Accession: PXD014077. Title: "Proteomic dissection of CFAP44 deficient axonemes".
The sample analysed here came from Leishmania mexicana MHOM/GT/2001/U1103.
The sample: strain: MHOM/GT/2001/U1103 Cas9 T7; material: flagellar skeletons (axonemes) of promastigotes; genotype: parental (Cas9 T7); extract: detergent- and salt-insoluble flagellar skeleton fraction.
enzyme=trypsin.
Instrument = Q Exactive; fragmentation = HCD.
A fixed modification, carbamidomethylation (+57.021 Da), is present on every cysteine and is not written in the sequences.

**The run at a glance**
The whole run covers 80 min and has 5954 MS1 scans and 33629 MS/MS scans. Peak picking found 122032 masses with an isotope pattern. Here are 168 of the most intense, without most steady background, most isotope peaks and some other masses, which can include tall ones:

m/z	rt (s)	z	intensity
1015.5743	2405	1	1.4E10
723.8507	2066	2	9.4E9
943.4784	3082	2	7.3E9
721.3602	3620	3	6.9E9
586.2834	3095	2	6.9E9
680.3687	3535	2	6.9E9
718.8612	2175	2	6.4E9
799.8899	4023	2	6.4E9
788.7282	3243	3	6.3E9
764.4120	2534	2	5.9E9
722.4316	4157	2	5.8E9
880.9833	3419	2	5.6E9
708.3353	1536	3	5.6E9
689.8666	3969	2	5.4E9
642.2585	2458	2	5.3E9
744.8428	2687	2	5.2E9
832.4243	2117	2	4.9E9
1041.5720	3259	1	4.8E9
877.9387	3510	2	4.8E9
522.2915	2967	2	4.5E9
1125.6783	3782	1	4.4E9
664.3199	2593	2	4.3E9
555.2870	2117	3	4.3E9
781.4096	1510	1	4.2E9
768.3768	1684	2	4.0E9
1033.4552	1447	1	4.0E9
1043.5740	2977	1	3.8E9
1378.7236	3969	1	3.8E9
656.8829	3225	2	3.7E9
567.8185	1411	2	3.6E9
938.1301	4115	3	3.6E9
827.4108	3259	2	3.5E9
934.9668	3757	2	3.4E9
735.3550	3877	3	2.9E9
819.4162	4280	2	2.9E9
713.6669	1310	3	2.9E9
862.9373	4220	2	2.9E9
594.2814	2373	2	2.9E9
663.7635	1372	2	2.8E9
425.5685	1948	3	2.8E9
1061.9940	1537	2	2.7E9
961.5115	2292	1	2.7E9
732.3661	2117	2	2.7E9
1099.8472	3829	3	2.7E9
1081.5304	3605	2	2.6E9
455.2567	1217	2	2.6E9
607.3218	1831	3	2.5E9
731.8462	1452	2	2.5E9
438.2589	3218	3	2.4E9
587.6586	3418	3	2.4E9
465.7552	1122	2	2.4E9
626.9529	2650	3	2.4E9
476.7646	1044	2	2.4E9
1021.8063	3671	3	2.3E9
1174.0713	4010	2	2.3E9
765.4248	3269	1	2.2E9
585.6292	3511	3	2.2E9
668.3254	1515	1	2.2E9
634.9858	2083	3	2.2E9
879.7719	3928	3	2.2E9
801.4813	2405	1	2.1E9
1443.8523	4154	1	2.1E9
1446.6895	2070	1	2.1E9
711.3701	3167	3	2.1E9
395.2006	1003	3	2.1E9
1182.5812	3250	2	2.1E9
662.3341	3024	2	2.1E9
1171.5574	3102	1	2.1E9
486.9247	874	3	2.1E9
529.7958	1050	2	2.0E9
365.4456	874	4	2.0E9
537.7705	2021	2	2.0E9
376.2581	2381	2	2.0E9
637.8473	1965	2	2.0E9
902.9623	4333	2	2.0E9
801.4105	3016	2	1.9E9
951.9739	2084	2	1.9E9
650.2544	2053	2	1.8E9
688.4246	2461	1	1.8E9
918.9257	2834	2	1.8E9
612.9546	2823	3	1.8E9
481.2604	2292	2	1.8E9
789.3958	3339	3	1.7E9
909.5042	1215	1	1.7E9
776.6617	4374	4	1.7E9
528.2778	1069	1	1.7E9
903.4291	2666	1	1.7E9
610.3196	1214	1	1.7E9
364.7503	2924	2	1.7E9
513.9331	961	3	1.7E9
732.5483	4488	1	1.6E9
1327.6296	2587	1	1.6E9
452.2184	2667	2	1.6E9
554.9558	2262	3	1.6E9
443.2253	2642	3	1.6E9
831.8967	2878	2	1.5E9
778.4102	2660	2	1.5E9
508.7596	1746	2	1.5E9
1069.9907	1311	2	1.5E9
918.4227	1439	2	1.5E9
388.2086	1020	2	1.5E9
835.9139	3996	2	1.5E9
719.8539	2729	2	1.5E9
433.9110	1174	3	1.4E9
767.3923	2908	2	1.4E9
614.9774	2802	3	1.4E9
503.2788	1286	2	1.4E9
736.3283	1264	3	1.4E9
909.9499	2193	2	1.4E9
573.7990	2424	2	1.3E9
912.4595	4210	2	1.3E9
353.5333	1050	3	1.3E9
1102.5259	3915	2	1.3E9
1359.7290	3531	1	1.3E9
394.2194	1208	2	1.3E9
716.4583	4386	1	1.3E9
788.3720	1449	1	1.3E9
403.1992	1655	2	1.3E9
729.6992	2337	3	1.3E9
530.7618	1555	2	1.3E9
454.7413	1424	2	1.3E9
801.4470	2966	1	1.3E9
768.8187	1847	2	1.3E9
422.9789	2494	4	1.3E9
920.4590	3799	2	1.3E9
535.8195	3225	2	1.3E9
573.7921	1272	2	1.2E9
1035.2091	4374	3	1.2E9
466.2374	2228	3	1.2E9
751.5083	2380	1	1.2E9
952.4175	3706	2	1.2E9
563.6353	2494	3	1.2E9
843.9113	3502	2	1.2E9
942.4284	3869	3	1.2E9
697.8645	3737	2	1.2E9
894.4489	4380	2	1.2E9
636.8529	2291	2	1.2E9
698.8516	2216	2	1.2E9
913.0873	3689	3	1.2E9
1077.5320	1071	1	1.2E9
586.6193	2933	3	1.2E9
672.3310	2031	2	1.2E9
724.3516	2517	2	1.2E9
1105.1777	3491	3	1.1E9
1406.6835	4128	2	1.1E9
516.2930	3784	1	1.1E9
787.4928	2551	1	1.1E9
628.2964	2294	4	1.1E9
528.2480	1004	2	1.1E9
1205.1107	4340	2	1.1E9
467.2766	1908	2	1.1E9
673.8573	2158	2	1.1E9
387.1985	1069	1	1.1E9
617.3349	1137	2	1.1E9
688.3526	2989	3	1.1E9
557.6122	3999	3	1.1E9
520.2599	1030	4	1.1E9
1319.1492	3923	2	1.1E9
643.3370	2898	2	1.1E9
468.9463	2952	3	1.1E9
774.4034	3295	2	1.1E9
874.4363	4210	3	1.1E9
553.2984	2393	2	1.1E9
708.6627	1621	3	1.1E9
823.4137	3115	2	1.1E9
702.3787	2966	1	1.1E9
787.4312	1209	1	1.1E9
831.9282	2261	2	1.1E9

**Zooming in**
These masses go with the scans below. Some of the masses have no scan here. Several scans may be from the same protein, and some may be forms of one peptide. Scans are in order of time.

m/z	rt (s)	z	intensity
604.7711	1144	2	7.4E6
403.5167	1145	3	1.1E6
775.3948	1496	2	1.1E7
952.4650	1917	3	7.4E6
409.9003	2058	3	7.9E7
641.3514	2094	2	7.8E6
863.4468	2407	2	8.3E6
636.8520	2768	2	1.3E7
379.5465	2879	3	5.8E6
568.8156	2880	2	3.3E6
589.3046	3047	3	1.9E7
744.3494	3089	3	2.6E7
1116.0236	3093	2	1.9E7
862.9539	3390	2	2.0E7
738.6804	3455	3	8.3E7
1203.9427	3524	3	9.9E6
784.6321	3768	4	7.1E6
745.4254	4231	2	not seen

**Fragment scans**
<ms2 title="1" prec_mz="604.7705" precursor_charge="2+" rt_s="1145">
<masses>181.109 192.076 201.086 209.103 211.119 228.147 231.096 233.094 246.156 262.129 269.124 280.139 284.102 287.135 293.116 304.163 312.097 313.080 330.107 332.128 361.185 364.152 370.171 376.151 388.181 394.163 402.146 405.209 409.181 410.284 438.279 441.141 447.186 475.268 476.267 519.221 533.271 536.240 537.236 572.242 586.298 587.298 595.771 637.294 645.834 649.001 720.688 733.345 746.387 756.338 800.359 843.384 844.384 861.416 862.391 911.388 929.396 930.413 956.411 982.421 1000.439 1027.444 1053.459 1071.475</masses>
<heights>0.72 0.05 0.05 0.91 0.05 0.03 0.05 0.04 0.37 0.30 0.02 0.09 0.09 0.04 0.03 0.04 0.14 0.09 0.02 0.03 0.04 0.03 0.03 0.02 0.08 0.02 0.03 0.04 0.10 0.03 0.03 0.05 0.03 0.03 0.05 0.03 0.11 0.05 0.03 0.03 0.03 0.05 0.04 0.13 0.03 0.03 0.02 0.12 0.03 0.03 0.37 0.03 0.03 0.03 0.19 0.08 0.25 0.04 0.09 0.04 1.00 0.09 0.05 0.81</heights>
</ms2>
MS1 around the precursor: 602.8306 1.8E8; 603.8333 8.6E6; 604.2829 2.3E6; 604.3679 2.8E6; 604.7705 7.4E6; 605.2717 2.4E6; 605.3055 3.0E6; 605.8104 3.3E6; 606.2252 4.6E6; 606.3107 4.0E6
Annotated peaks:
| m/z | ion |
|---|---|
| 304.163 | y2+ |
| 405.209 | y3+ |
| 536.240 | y4+ |
| 637.294 | y5+ |
| 800.359 | y6+ |
| 929.396 | y7+ |
| 1000.439 | y8+ |
| 1071.475 | y9+ |
| 209.103 | b2+ |
| 280.139 | b3+ |
| 409.181 | b4+ |
| 572.242 | b5+ |
| 287.135 | y2-NH3+ |
| 388.181 | y3-NH3+ |
| 519.221 | y4-NH3+ |
| 911.388 | y7-H2O+ |
| 982.421 | y8-H2O+ |
| 1053.459 | y9-H2O+ |
| 262.129 | b3-H2O+ |
| 181.109 | a2+ |
| 595.771 | parent-H2O++ |
| 201.086 | internal AE |
| 231.096 | internal TE |
| 233.094 | internal TM |
| 376.151 | internal EYT-H2O |
| 394.163 | internal EYT |
Best hit: HAAEYTMTER
Posterior probability: 0.99
Source protein: Uncharacterized protein (LMXM_34_1450, E9B624)

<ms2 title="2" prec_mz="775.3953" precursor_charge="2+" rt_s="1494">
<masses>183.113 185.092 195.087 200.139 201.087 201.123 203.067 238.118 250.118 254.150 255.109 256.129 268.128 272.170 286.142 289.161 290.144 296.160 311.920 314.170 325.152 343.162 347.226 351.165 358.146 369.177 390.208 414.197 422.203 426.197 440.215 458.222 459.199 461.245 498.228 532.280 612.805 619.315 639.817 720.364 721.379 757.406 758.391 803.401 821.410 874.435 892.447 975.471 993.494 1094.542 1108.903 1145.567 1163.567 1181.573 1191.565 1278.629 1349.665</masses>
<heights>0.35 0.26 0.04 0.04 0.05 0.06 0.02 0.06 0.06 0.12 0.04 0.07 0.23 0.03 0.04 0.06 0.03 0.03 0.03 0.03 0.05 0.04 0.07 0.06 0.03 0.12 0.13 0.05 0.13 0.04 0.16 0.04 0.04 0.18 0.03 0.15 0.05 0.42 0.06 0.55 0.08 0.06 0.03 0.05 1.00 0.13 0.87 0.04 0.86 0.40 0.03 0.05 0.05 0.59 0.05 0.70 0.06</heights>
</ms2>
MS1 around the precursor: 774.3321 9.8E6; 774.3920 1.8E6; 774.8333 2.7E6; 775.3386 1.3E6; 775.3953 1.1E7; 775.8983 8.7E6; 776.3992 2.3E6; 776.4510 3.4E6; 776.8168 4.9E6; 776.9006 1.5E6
Annotated peaks:
| m/z | ion |
|---|---|
| 289.161 | y3+ |
| 390.208 | y4+ |
| 461.245 | y5+ |
| 532.280 | y6+ |
| 619.315 | y7+ |
| 720.364 | y8+ |
| 821.410 | y9+ |
| 892.447 | y10+ |
| 993.494 | y11+ |
| 1094.542 | y12+ |
| 1181.573 | y13+ |
| 1278.629 | y14+ |
| 639.817 | y14++ |
| 1349.665 | y15+ |
| 201.123 | b2+ |
| 803.401 | y9-H2O+ |
| 874.435 | y10-H2O+ |
| 1163.567 | y13-H2O+ |
| 183.113 | b2-H2O+ |
| 254.150 | b3-H2O+ |
| 185.092 | internal PS |
| 238.118 | internal SAP-H2O |
| 256.129 | internal SAP |
| 268.128 | internal PST-H2O |
| 286.142 | internal PST |
| 343.162 | internal SAPS |
| 458.222 | internal PSTTA |
Best hit: LSAPSTTATTSAATGGR
Posterior probability: 0.99
Source protein: Intraflagellar transport protein 140 (LMXM_31_0310, E9B2F2)

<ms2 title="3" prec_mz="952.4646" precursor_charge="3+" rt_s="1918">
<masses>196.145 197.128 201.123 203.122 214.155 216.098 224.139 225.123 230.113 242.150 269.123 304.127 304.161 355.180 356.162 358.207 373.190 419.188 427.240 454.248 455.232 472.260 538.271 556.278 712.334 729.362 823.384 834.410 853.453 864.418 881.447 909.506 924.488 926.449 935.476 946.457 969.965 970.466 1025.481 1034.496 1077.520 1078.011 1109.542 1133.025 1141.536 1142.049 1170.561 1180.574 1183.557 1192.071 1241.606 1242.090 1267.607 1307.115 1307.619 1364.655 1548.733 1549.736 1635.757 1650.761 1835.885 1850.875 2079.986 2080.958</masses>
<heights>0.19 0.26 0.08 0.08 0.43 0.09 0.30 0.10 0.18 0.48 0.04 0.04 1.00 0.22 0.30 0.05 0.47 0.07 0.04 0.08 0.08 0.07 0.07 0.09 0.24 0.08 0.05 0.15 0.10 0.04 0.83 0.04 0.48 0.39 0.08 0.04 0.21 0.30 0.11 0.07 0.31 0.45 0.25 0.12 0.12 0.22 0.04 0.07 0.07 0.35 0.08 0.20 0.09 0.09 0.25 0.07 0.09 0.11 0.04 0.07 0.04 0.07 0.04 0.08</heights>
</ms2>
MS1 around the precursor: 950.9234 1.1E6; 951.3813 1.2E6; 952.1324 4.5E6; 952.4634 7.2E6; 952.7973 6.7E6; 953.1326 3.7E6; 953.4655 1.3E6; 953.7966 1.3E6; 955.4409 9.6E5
Annotated peaks:
| m/z | ion |
|---|---|
| 304.161 | y2+ |
| 419.188 | y3+ |
| 729.362 | y6+ |
| 834.410 | y17++ |
| 926.449 | y19++ |
| 969.965 | y20++ |
| 1077.520 | y22++ |
| 1141.536 | y23++ |
| 1192.071 | y24++ |
| 1241.606 | y25++ |
| 1307.115 | y26++ |
| 242.150 | b2+ |
| 373.190 | b3+ |
| 472.260 | b4+ |
| 712.334 | y6-NH3+ |
| 1109.542 | y10-NH3+ |
| 1180.574 | y11-NH3+ |
| 1650.761 | y17-NH3+ |
| 1025.481 | y21-NH3++ |
| 1133.025 | y23-NH3++ |
| 1183.557 | y24-NH3++ |
| 224.139 | b2-H2O+ |
| 225.123 | b2-NH3+ |
| 355.180 | b3-H2O+ |
| 356.162 | b3-NH3+ |
| 454.248 | b4-H2O+ |
| 455.232 | b4-NH3+ |
| 556.278 | b5-NH3+ |
| 1267.607 | b12-NH3+ |
| 214.155 | a2+ |
| 946.457 | parent-NH3+++ |
| 201.123 | internal VT |
| 216.098 | internal QS |
| 230.113 | internal TQ |
| 970.466 | y20++ M+1 |
| 1307.619 | y26++ M+1 |
Best hit: QLMVTQSQSPSPSAGASAPTAQPGRDER via the M+1 peak
Posterior probability: 0.90
Source protein: Intraflagellar transport protein 140 (LMXM_31_0310, E9B2F2)

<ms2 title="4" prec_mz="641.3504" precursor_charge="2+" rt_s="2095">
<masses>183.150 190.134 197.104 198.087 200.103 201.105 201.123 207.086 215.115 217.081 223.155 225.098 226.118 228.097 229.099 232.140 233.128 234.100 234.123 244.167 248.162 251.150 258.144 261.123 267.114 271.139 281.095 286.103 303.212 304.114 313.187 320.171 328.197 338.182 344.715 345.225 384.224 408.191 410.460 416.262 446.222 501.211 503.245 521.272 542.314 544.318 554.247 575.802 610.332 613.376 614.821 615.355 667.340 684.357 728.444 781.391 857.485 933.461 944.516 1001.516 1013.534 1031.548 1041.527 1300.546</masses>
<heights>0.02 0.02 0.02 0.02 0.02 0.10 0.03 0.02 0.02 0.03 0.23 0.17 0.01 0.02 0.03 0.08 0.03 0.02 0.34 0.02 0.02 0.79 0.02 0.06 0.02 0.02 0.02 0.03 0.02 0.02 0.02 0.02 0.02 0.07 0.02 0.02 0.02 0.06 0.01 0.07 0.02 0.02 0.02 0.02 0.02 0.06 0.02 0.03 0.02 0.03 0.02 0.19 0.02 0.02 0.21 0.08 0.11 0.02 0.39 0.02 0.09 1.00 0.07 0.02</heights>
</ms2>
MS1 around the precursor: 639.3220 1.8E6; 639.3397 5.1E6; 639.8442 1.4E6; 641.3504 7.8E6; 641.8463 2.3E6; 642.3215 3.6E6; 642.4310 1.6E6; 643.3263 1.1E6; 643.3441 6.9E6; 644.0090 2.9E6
Annotated peaks:
| m/z | ion |
|---|---|
| 232.140 | y2+ |
| 345.225 | y3+ |
| 416.262 | y4+ |
| 544.318 | y5+ |
| 615.355 | y6+ |
| 728.444 | y7+ |
| 857.485 | y8+ |
| 944.516 | y9+ |
| 1031.548 | y10+ |
| 251.150 | b2+ |
| 338.182 | b3+ |
| 667.340 | b6+ |
| 215.115 | y2-NH3+ |
| 328.197 | y3-NH3+ |
| 1013.534 | y10-H2O+ |
| 575.802 | y11-H2O++ |
| 320.171 | b3-H2O+ |
| 223.155 | a2+ |
| 197.104 | internal HS-CO |
| 200.103 | internal AQ |
| 207.086 | internal HS-H2O |
| 217.081 | internal SE |
| 225.098 | internal HS |
| 271.139 | internal AQA |
| 286.103 | internal SSE-H2O |
| 304.114 | internal SSE |
| 313.187 | internal LAQ |
| 384.224 | internal LAQA |
Best hit: LHSSELAQALGR
Posterior probability: 0.99
Source protein: Uncharacterized protein (LMXM_34_1450, E9B624)

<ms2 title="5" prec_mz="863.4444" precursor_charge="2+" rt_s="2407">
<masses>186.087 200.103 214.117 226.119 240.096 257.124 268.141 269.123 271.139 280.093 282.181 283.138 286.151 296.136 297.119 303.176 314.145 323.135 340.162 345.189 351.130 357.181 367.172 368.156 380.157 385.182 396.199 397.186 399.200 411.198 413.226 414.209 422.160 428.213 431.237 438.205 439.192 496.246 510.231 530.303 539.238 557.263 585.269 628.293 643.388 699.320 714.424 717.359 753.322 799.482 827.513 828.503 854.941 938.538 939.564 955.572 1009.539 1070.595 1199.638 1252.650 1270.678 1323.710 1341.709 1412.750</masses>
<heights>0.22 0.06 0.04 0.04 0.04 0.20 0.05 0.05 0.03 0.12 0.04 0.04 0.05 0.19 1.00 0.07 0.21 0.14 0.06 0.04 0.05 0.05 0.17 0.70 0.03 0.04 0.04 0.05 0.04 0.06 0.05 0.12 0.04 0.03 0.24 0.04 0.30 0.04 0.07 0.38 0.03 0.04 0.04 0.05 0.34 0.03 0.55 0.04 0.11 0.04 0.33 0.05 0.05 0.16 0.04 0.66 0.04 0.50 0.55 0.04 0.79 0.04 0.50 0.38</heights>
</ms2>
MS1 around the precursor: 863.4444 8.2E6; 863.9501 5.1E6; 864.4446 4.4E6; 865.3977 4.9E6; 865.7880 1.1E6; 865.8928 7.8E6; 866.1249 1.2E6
Annotated peaks:
| m/z | ion |
|---|---|
| 303.176 | y2+ |
| 431.237 | y3+ |
| 530.303 | y4+ |
| 643.388 | y5+ |
| 714.424 | y6+ |
| 827.513 | y7+ |
| 955.572 | y8+ |
| 1070.595 | y9+ |
| 1199.638 | y10+ |
| 1270.678 | y11+ |
| 1341.709 | y12+ |
| 1412.750 | y13+ |
| 186.087 | b2+ |
| 314.145 | b3+ |
| 385.182 | b4+ |
| 413.226 | y3-H2O+ |
| 414.209 | y3-NH3+ |
| 938.538 | y8-NH3+ |
| 1252.650 | y11-H2O+ |
| 1323.710 | y12-H2O+ |
| 296.136 | b3-H2O+ |
| 297.119 | b3-NH3+ |
| 367.172 | b4-H2O+ |
| 368.156 | b4-NH3+ |
| 438.205 | b5-H2O+ |
| 439.192 | b5-NH3+ |
| 510.231 | b6-NH3+ |
| 753.322 | b8-H2O+ |
| 286.151 | a3+ |
| 854.941 | parent-NH3++ |
| 200.103 | internal QA |
| 214.117 | internal AAA |
| 257.124 | internal QQ |
| 271.139 | internal QAA |
| 428.213 | internal DQLA |
Best hit: QGQAAAEDQLALVQQR
Posterior probability: 0.99
Source protein: Uncharacterized protein (LMXM_34_1450, E9B624)

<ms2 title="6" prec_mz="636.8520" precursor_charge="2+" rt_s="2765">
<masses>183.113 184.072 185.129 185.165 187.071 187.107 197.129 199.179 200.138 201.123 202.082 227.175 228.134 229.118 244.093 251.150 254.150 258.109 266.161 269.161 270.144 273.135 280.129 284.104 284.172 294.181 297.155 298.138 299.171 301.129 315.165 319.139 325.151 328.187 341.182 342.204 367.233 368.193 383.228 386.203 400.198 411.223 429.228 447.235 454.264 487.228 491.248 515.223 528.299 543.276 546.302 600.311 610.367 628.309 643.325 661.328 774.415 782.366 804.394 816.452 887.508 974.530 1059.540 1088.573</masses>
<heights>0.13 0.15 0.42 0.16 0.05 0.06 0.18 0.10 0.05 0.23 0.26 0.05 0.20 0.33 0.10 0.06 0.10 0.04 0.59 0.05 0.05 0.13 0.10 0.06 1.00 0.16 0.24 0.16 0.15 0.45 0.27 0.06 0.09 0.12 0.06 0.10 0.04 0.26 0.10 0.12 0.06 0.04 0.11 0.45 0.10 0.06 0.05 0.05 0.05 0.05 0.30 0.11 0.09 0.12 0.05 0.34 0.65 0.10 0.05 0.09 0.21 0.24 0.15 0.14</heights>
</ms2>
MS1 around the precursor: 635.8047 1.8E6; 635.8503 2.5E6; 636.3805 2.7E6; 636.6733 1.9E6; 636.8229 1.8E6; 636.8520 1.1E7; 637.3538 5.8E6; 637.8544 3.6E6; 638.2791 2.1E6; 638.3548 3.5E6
Annotated peaks: no ion series assigned
Best hit: no confident match

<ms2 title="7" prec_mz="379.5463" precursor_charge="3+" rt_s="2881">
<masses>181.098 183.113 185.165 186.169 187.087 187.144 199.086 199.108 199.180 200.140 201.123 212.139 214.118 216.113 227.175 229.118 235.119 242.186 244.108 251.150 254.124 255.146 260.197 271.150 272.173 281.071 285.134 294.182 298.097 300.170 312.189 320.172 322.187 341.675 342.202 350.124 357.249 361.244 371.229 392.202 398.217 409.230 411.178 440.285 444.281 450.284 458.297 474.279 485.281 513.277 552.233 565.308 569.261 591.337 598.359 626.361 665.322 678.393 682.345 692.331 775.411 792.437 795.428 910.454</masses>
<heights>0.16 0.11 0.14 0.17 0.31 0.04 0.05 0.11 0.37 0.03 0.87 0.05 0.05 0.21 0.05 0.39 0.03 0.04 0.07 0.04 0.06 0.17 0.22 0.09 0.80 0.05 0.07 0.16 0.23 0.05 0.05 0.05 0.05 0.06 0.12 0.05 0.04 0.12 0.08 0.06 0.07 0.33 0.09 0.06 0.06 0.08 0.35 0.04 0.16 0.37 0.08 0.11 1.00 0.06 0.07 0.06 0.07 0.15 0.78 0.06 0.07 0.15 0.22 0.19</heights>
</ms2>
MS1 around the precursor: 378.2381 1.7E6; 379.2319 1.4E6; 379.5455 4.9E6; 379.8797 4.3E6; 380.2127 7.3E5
Annotated peaks:
| m/z | ion |
|---|---|
| 272.173 | y2+ |
| 409.230 | y3+ |
| 569.261 | y4+ |
| 285.134 | y4++ |
| 682.345 | y5+ |
| 341.675 | y5++ |
| 795.428 | y6+ |
| 398.217 | y6++ |
| 910.454 | y7+ |
| 227.175 | b2+ |
| 342.202 | b3+ |
| 255.146 | y2-NH3+ |
| 392.202 | y3-NH3+ |
| 552.233 | y4-NH3+ |
| 665.322 | y5-NH3+ |
| 199.180 | a2+ |
| 201.123 | internal LD-CO |
| 229.118 | internal LD |
| 235.119 | internal HP |
| 298.097 | internal CH |
| 411.178 | internal LCH |
Best hit: LLDLLCHPR
Posterior probability: 0.99
Source protein: Uncharacterized protein (LMXM_34_1450, E9B624)

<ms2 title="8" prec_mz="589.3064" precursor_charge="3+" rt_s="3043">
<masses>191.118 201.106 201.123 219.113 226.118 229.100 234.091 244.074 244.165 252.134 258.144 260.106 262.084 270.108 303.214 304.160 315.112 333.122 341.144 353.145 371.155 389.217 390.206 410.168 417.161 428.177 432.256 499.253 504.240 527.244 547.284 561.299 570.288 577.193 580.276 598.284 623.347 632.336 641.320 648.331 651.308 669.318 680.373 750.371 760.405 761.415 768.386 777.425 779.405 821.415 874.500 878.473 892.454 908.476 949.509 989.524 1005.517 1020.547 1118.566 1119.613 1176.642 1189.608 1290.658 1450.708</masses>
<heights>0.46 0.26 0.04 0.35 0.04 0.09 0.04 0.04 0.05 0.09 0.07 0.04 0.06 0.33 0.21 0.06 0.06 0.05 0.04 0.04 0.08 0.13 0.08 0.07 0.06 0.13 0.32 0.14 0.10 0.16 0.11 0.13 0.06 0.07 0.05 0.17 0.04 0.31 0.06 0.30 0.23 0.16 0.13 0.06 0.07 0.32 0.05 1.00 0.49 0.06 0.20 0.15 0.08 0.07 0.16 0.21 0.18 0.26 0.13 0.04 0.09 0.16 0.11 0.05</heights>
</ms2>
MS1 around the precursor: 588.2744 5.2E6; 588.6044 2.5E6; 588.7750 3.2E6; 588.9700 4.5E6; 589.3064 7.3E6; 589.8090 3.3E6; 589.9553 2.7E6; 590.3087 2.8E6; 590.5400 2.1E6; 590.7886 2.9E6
Annotated peaks:
| m/z | ion |
|---|---|
| 303.214 | y2+ |
| 432.256 | y3+ |
| 561.299 | y4+ |
| 632.336 | y5+ |
| 779.405 | y6+ |
| 390.206 | y6++ |
| 878.473 | y7+ |
| 949.509 | y8+ |
| 1020.547 | y9+ |
| 1119.613 | y10+ |
| 1176.642 | y11+ |
| 219.113 | b2+ |
| 191.118 | a2+ |
| 226.118 | internal APG |
| 258.144 | internal TGV |
| 270.108 | internal PGD |
| 341.144 | internal APGD |
| 371.155 | internal PGDT |
| 389.217 | internal AAVF |
| 428.177 | internal PGDTG |
| 527.244 | internal PGDTGV |
Best hit: FAPGDTGVAAVFAEERK via the M+1 peak
Posterior probability: 0.99
Source protein: Uncharacterized protein (LMXM_34_1450, E9B624)

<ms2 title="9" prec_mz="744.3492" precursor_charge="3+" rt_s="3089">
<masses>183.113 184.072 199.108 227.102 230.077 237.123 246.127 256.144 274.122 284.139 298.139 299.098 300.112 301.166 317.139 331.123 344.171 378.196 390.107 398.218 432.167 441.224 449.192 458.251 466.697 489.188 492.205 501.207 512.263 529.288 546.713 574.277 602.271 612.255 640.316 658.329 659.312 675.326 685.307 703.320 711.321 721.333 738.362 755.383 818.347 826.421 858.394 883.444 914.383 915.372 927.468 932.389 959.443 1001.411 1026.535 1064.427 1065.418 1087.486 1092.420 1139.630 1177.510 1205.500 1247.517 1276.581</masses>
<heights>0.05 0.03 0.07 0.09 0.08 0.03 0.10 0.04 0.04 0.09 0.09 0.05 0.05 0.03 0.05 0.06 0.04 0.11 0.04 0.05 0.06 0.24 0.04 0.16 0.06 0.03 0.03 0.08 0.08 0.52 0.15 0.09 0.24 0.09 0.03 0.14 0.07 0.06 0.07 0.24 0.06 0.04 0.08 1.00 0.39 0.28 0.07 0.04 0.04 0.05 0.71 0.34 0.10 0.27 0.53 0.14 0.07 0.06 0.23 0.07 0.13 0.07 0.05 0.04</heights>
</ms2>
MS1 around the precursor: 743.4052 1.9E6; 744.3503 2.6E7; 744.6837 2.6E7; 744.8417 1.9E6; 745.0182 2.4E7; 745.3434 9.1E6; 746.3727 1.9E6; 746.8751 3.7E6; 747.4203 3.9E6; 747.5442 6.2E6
Annotated peaks:
| m/z | ion |
|---|---|
| 458.251 | y3+ |
| 529.288 | y4+ |
| 658.329 | y5+ |
| 755.383 | y6+ |
| 378.196 | y6++ |
| 826.421 | y7+ |
| 927.468 | y8+ |
| 1026.535 | y9+ |
| 1139.630 | y10+ |
| 317.139 | b2+ |
| 432.167 | b3+ |
| 489.188 | b4+ |
| 602.271 | b5+ |
| 703.320 | b6+ |
| 344.171 | y2-NH3+ |
| 441.224 | y3-NH3+ |
| 512.263 | y4-NH3+ |
| 640.316 | y5-H2O+ |
| 738.362 | y6-NH3+ |
| 300.112 | b2-NH3+ |
| 685.307 | b6-H2O+ |
| 914.383 | b8-NH3+ |
| 574.277 | a5+ |
| 675.326 | a6+ |
| 199.108 | internal PE-CO |
| 227.102 | internal PE |
| 246.127 | internal CI-CO |
| 256.144 | internal PW-CO |
| 274.122 | internal CI |
| 284.139 | internal PW |
| 298.139 | internal APE |
Best hit: CRDGLTNNCIVTAPEAPWR via the M+1 peak
Posterior probability: 0.90
Source protein: Flagellum targeting protein kharon1 (LMXM_36_5850, E9AU20)

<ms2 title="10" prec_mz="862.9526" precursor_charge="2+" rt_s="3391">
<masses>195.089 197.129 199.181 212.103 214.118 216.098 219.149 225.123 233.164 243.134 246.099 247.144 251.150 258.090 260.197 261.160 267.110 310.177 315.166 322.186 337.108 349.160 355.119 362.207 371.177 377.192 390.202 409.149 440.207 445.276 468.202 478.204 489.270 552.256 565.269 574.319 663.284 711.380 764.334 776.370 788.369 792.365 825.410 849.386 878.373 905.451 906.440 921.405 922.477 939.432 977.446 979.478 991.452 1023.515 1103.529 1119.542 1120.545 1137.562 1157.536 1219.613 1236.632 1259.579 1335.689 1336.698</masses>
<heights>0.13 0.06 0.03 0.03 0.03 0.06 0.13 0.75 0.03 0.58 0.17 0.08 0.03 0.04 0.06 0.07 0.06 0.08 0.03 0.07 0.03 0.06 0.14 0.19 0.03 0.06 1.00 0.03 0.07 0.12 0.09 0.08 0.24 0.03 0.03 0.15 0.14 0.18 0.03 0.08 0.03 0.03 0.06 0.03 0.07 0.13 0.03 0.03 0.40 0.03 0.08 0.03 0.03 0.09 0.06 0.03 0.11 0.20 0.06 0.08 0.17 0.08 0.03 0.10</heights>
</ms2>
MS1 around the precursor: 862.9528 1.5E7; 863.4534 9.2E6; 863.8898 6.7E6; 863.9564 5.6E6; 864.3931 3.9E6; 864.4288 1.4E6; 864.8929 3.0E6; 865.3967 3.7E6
Annotated peaks:
| m/z | ion |
|---|---|
| 260.197 | y2+ |
| 445.276 | y4+ |
| 574.319 | y5+ |
| 711.380 | y6+ |
| 922.477 | y8+ |
| 1023.515 | y9+ |
| 1137.562 | y10+ |
| 1236.632 | y11+ |
| 1335.689 | y12+ |
| 243.134 | b2+ |
| 390.202 | b3+ |
| 489.270 | b4+ |
| 905.451 | y8-NH3+ |
| 1120.545 | y10-NH3+ |
| 1219.613 | y11-NH3+ |
| 225.123 | b2-H2O+ |
| 362.207 | a3+ |
| 212.103 | internal PN |
| 214.118 | internal VN |
| 216.098 | internal NT |
| 219.149 | internal FV-CO |
| 233.164 | internal LF-CO |
| 247.144 | internal FV |
| 261.160 | internal LF |
| 267.110 | internal HE |
| 315.166 | internal VNT |
| 349.160 | internal PNH |
| 478.204 | internal PNHE |
| 663.284 | internal PNHEGQ |
Best hit: (ac)-SLFVVNTPNHEGQLK
Posterior probability: 0.99
Source protein: Intraflagellar transport protein 140 (LMXM_31_0310, E9B2F2)

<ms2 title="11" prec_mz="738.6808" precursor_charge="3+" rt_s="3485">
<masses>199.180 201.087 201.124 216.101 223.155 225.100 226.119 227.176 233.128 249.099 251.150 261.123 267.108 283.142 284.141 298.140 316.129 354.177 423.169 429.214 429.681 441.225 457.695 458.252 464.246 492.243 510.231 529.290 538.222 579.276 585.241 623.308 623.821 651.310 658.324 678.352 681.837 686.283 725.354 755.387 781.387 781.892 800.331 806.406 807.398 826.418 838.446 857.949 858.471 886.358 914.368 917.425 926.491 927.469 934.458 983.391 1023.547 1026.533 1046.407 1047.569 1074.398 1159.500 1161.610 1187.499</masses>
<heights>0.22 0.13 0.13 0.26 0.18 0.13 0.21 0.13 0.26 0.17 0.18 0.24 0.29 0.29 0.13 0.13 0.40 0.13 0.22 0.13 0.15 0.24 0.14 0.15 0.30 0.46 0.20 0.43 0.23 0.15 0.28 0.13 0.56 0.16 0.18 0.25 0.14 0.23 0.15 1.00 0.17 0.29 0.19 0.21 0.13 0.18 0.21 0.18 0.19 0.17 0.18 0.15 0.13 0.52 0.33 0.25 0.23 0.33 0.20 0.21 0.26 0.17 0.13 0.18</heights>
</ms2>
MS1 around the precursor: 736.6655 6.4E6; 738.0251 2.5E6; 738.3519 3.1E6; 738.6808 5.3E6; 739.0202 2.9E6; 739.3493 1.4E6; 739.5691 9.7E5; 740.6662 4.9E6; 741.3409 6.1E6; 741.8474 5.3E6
Annotated peaks: no ion series assigned
Best hit: unknown

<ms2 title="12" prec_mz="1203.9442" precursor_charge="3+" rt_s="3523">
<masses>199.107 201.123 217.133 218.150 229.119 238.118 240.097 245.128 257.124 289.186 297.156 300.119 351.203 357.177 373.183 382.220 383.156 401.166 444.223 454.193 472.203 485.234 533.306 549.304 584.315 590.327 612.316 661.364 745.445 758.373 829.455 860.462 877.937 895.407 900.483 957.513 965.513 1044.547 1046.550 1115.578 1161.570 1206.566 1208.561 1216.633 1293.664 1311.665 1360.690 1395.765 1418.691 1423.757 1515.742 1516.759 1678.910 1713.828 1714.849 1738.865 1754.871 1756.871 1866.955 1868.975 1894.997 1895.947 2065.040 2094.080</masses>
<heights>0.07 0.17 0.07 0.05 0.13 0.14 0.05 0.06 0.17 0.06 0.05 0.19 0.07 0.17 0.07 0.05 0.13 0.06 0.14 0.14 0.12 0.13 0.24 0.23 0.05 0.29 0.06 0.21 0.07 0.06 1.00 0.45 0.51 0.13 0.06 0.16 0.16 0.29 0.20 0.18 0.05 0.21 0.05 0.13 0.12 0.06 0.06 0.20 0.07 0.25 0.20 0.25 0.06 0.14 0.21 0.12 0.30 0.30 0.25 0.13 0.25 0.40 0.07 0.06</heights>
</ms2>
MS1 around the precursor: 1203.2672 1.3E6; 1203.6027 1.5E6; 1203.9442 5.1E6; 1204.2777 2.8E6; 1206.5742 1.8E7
Annotated peaks:
| m/z | ion |
|---|---|
| 218.150 | y2+ |
| 289.186 | y3+ |
| 533.306 | y5+ |
| 590.327 | y6+ |
| 661.364 | y7+ |
| 829.455 | y9+ |
| 900.483 | y10+ |
| 957.513 | y11+ |
| 1044.547 | y12+ |
| 1115.578 | y13+ |
| 1216.633 | y14+ |
| 1418.691 | y16+ |
| 1515.742 | y17+ |
| 758.373 | y17++ |
| 1713.828 | y19+ |
| 229.119 | b2+ |
| 357.177 | b3+ |
| 485.234 | b4+ |
| 965.513 | b9+ |
| 1423.757 | b13+ |
| 1208.561 | y26-NH3++ |
| 201.123 | a2+ |
| 1395.765 | a13+ |
| 199.107 | internal PT |
| 217.133 | internal FP-CO |
| 245.128 | internal FP |
| 257.124 | internal QQ |
| 297.156 | internal GAPA |
| 300.119 | internal PSD |
| 382.220 | internal GPAR |
| 401.166 | internal TPSD |
| 472.203 | internal PSASE |
Best hit: DLQQVGPARPLTFPSASEPTPSDTASGAPAAGPFAAK via the M+2 peak
Posterior probability: 0.99
Source protein: Intraflagellar transport protein 140 (LMXM_31_0310, E9B2F2)

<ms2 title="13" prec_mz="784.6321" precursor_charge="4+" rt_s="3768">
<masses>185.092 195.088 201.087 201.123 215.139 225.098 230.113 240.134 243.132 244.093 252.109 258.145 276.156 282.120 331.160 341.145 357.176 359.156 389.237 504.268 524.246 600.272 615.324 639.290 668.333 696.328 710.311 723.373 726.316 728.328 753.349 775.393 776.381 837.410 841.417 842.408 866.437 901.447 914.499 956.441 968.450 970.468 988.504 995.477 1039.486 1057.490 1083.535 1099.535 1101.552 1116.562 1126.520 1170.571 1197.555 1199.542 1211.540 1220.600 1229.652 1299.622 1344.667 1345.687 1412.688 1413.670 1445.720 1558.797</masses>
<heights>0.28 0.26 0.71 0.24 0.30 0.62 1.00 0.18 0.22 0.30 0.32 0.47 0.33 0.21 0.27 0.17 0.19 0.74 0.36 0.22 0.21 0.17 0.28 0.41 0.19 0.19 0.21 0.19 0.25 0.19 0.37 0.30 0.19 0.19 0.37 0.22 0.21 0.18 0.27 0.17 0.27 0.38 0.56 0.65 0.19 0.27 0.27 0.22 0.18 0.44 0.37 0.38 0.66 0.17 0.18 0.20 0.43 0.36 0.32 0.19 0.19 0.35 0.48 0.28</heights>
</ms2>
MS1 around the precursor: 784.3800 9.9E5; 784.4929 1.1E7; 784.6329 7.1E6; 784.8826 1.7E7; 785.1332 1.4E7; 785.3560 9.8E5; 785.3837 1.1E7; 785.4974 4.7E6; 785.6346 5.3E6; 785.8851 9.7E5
Annotated peaks:
| m/z | ion |
|---|---|
| 276.156 | y2+ |
| 389.237 | y3+ |
| 504.268 | y4+ |
| 775.393 | y6+ |
| 988.504 | y8+ |
| 1116.562 | y9+ |
| 1229.652 | y10+ |
| 615.324 | y10++ |
| 1344.667 | y11+ |
| 1445.720 | y12+ |
| 723.373 | y12++ |
| 1558.797 | y13+ |
| 901.447 | y15++ |
| 1220.600 | y21++ |
| 230.113 | b3+ |
| 359.156 | b4+ |
| 696.328 | b7+ |
| 753.349 | b8+ |
| 866.437 | b9+ |
| 995.477 | b10+ |
| 1126.520 | b11+ |
| 1197.555 | b12+ |
| 258.145 | y2-H2O+ |
| 1099.535 | y9-NH3+ |
| 341.145 | b4-H2O+ |
| 331.160 | a4+ |
| 668.333 | a7+ |
| 195.088 | internal HG |
| 201.087 | internal AE |
| 201.123 | internal LS |
| 215.139 | internal LT |
| 225.098 | internal SH |
| 243.132 | internal EL |
| 244.093 | internal NE |
| 252.109 | internal HN |
| 282.120 | internal SHG |
| 357.176 | internal NEL |
Best hit: SAAELSHGLEMAHNELTDLQNVRDDLEK
Posterior probability: 0.99
Source protein: Uncharacterized protein (LMXM_34_1450, E9B624)

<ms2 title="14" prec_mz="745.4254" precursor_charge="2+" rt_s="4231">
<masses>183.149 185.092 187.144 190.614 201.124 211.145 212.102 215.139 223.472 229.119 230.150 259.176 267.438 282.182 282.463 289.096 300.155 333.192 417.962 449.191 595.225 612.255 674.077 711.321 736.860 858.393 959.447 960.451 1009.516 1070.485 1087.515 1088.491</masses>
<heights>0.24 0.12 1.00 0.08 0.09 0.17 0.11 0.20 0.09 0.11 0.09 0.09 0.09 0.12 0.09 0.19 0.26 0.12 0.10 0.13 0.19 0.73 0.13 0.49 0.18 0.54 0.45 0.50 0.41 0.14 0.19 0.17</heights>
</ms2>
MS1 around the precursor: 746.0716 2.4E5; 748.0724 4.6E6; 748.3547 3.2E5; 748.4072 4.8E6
Annotated peaks: no ion series assigned
Best hit: unassigned

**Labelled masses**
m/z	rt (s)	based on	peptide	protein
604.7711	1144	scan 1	HAAEYTMTER	Uncharacterized protein (E9B624)
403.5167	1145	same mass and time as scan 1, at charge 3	HAAEYTMTER	Uncharacterized protein (E9B624)
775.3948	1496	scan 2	LSAPSTTATTSAATGGR	Intraflagellar transport protein 140 (E9B2F2)
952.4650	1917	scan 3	QLMVTQSQSPSPSAGASAPTAQPGRDER via the M+1 peak	Intraflagellar transport protein 140 (E9B2F2)
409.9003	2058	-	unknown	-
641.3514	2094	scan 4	LHSSELAQALGR	Uncharacterized protein (E9B624)
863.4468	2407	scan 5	QGQAAAEDQLALVQQR	Uncharacterized protein (E9B624)
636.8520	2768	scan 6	unknown	-
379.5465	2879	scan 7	LLDLLCHPR	Uncharacterized protein (E9B624)
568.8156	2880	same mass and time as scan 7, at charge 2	LLDLLCHPR	Uncharacterized protein (E9B624)
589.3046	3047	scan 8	FAPGDTGVAAVFAEERK via the M+1 peak	Uncharacterized protein (E9B624)
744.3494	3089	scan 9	CRDGLTNNCIVTAPEAPWR via the M+1 peak	Flagellum targeting protein kharon1 (E9AU20)
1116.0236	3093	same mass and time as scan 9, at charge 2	CRDGLTNNCIVTAPEAPWR via the M+1 peak	Flagellum targeting protein kharon1 (E9AU20)
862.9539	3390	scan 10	(ac)-SLFVVNTPNHEGQLK	Intraflagellar transport protein 140 (E9B2F2)
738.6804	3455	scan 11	unknown	-
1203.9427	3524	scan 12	DLQQVGPARPLTFPSASEPTPSDTASGAPAAGPFAAK via the M+2 peak	Intraflagellar transport protein 140 (E9B2F2)
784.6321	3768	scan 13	SAAELSHGLEMAHNELTDLQNVRDDLEK	Uncharacterized protein (E9B624)
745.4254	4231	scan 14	unknown	-

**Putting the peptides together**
- Scans 1, 4, 5, 7, 8 and 13: 6 peptides of Uncharacterized protein (LMXM_34_1450, E9B624). These scans cover residues 2448-2475, 2575-2591, 2663-2678, 2720-2729, 2748-2759 and 2927-2935 of its 3045 residues.
- Scans 2, 3, 10 and 12: 4 peptides of Intraflagellar transport protein 140 (LMXM_31_0310, E9B2F2). These scans cover residues 2-16, 294-310, 598-634 and 1049-1076 of its 1655 residues.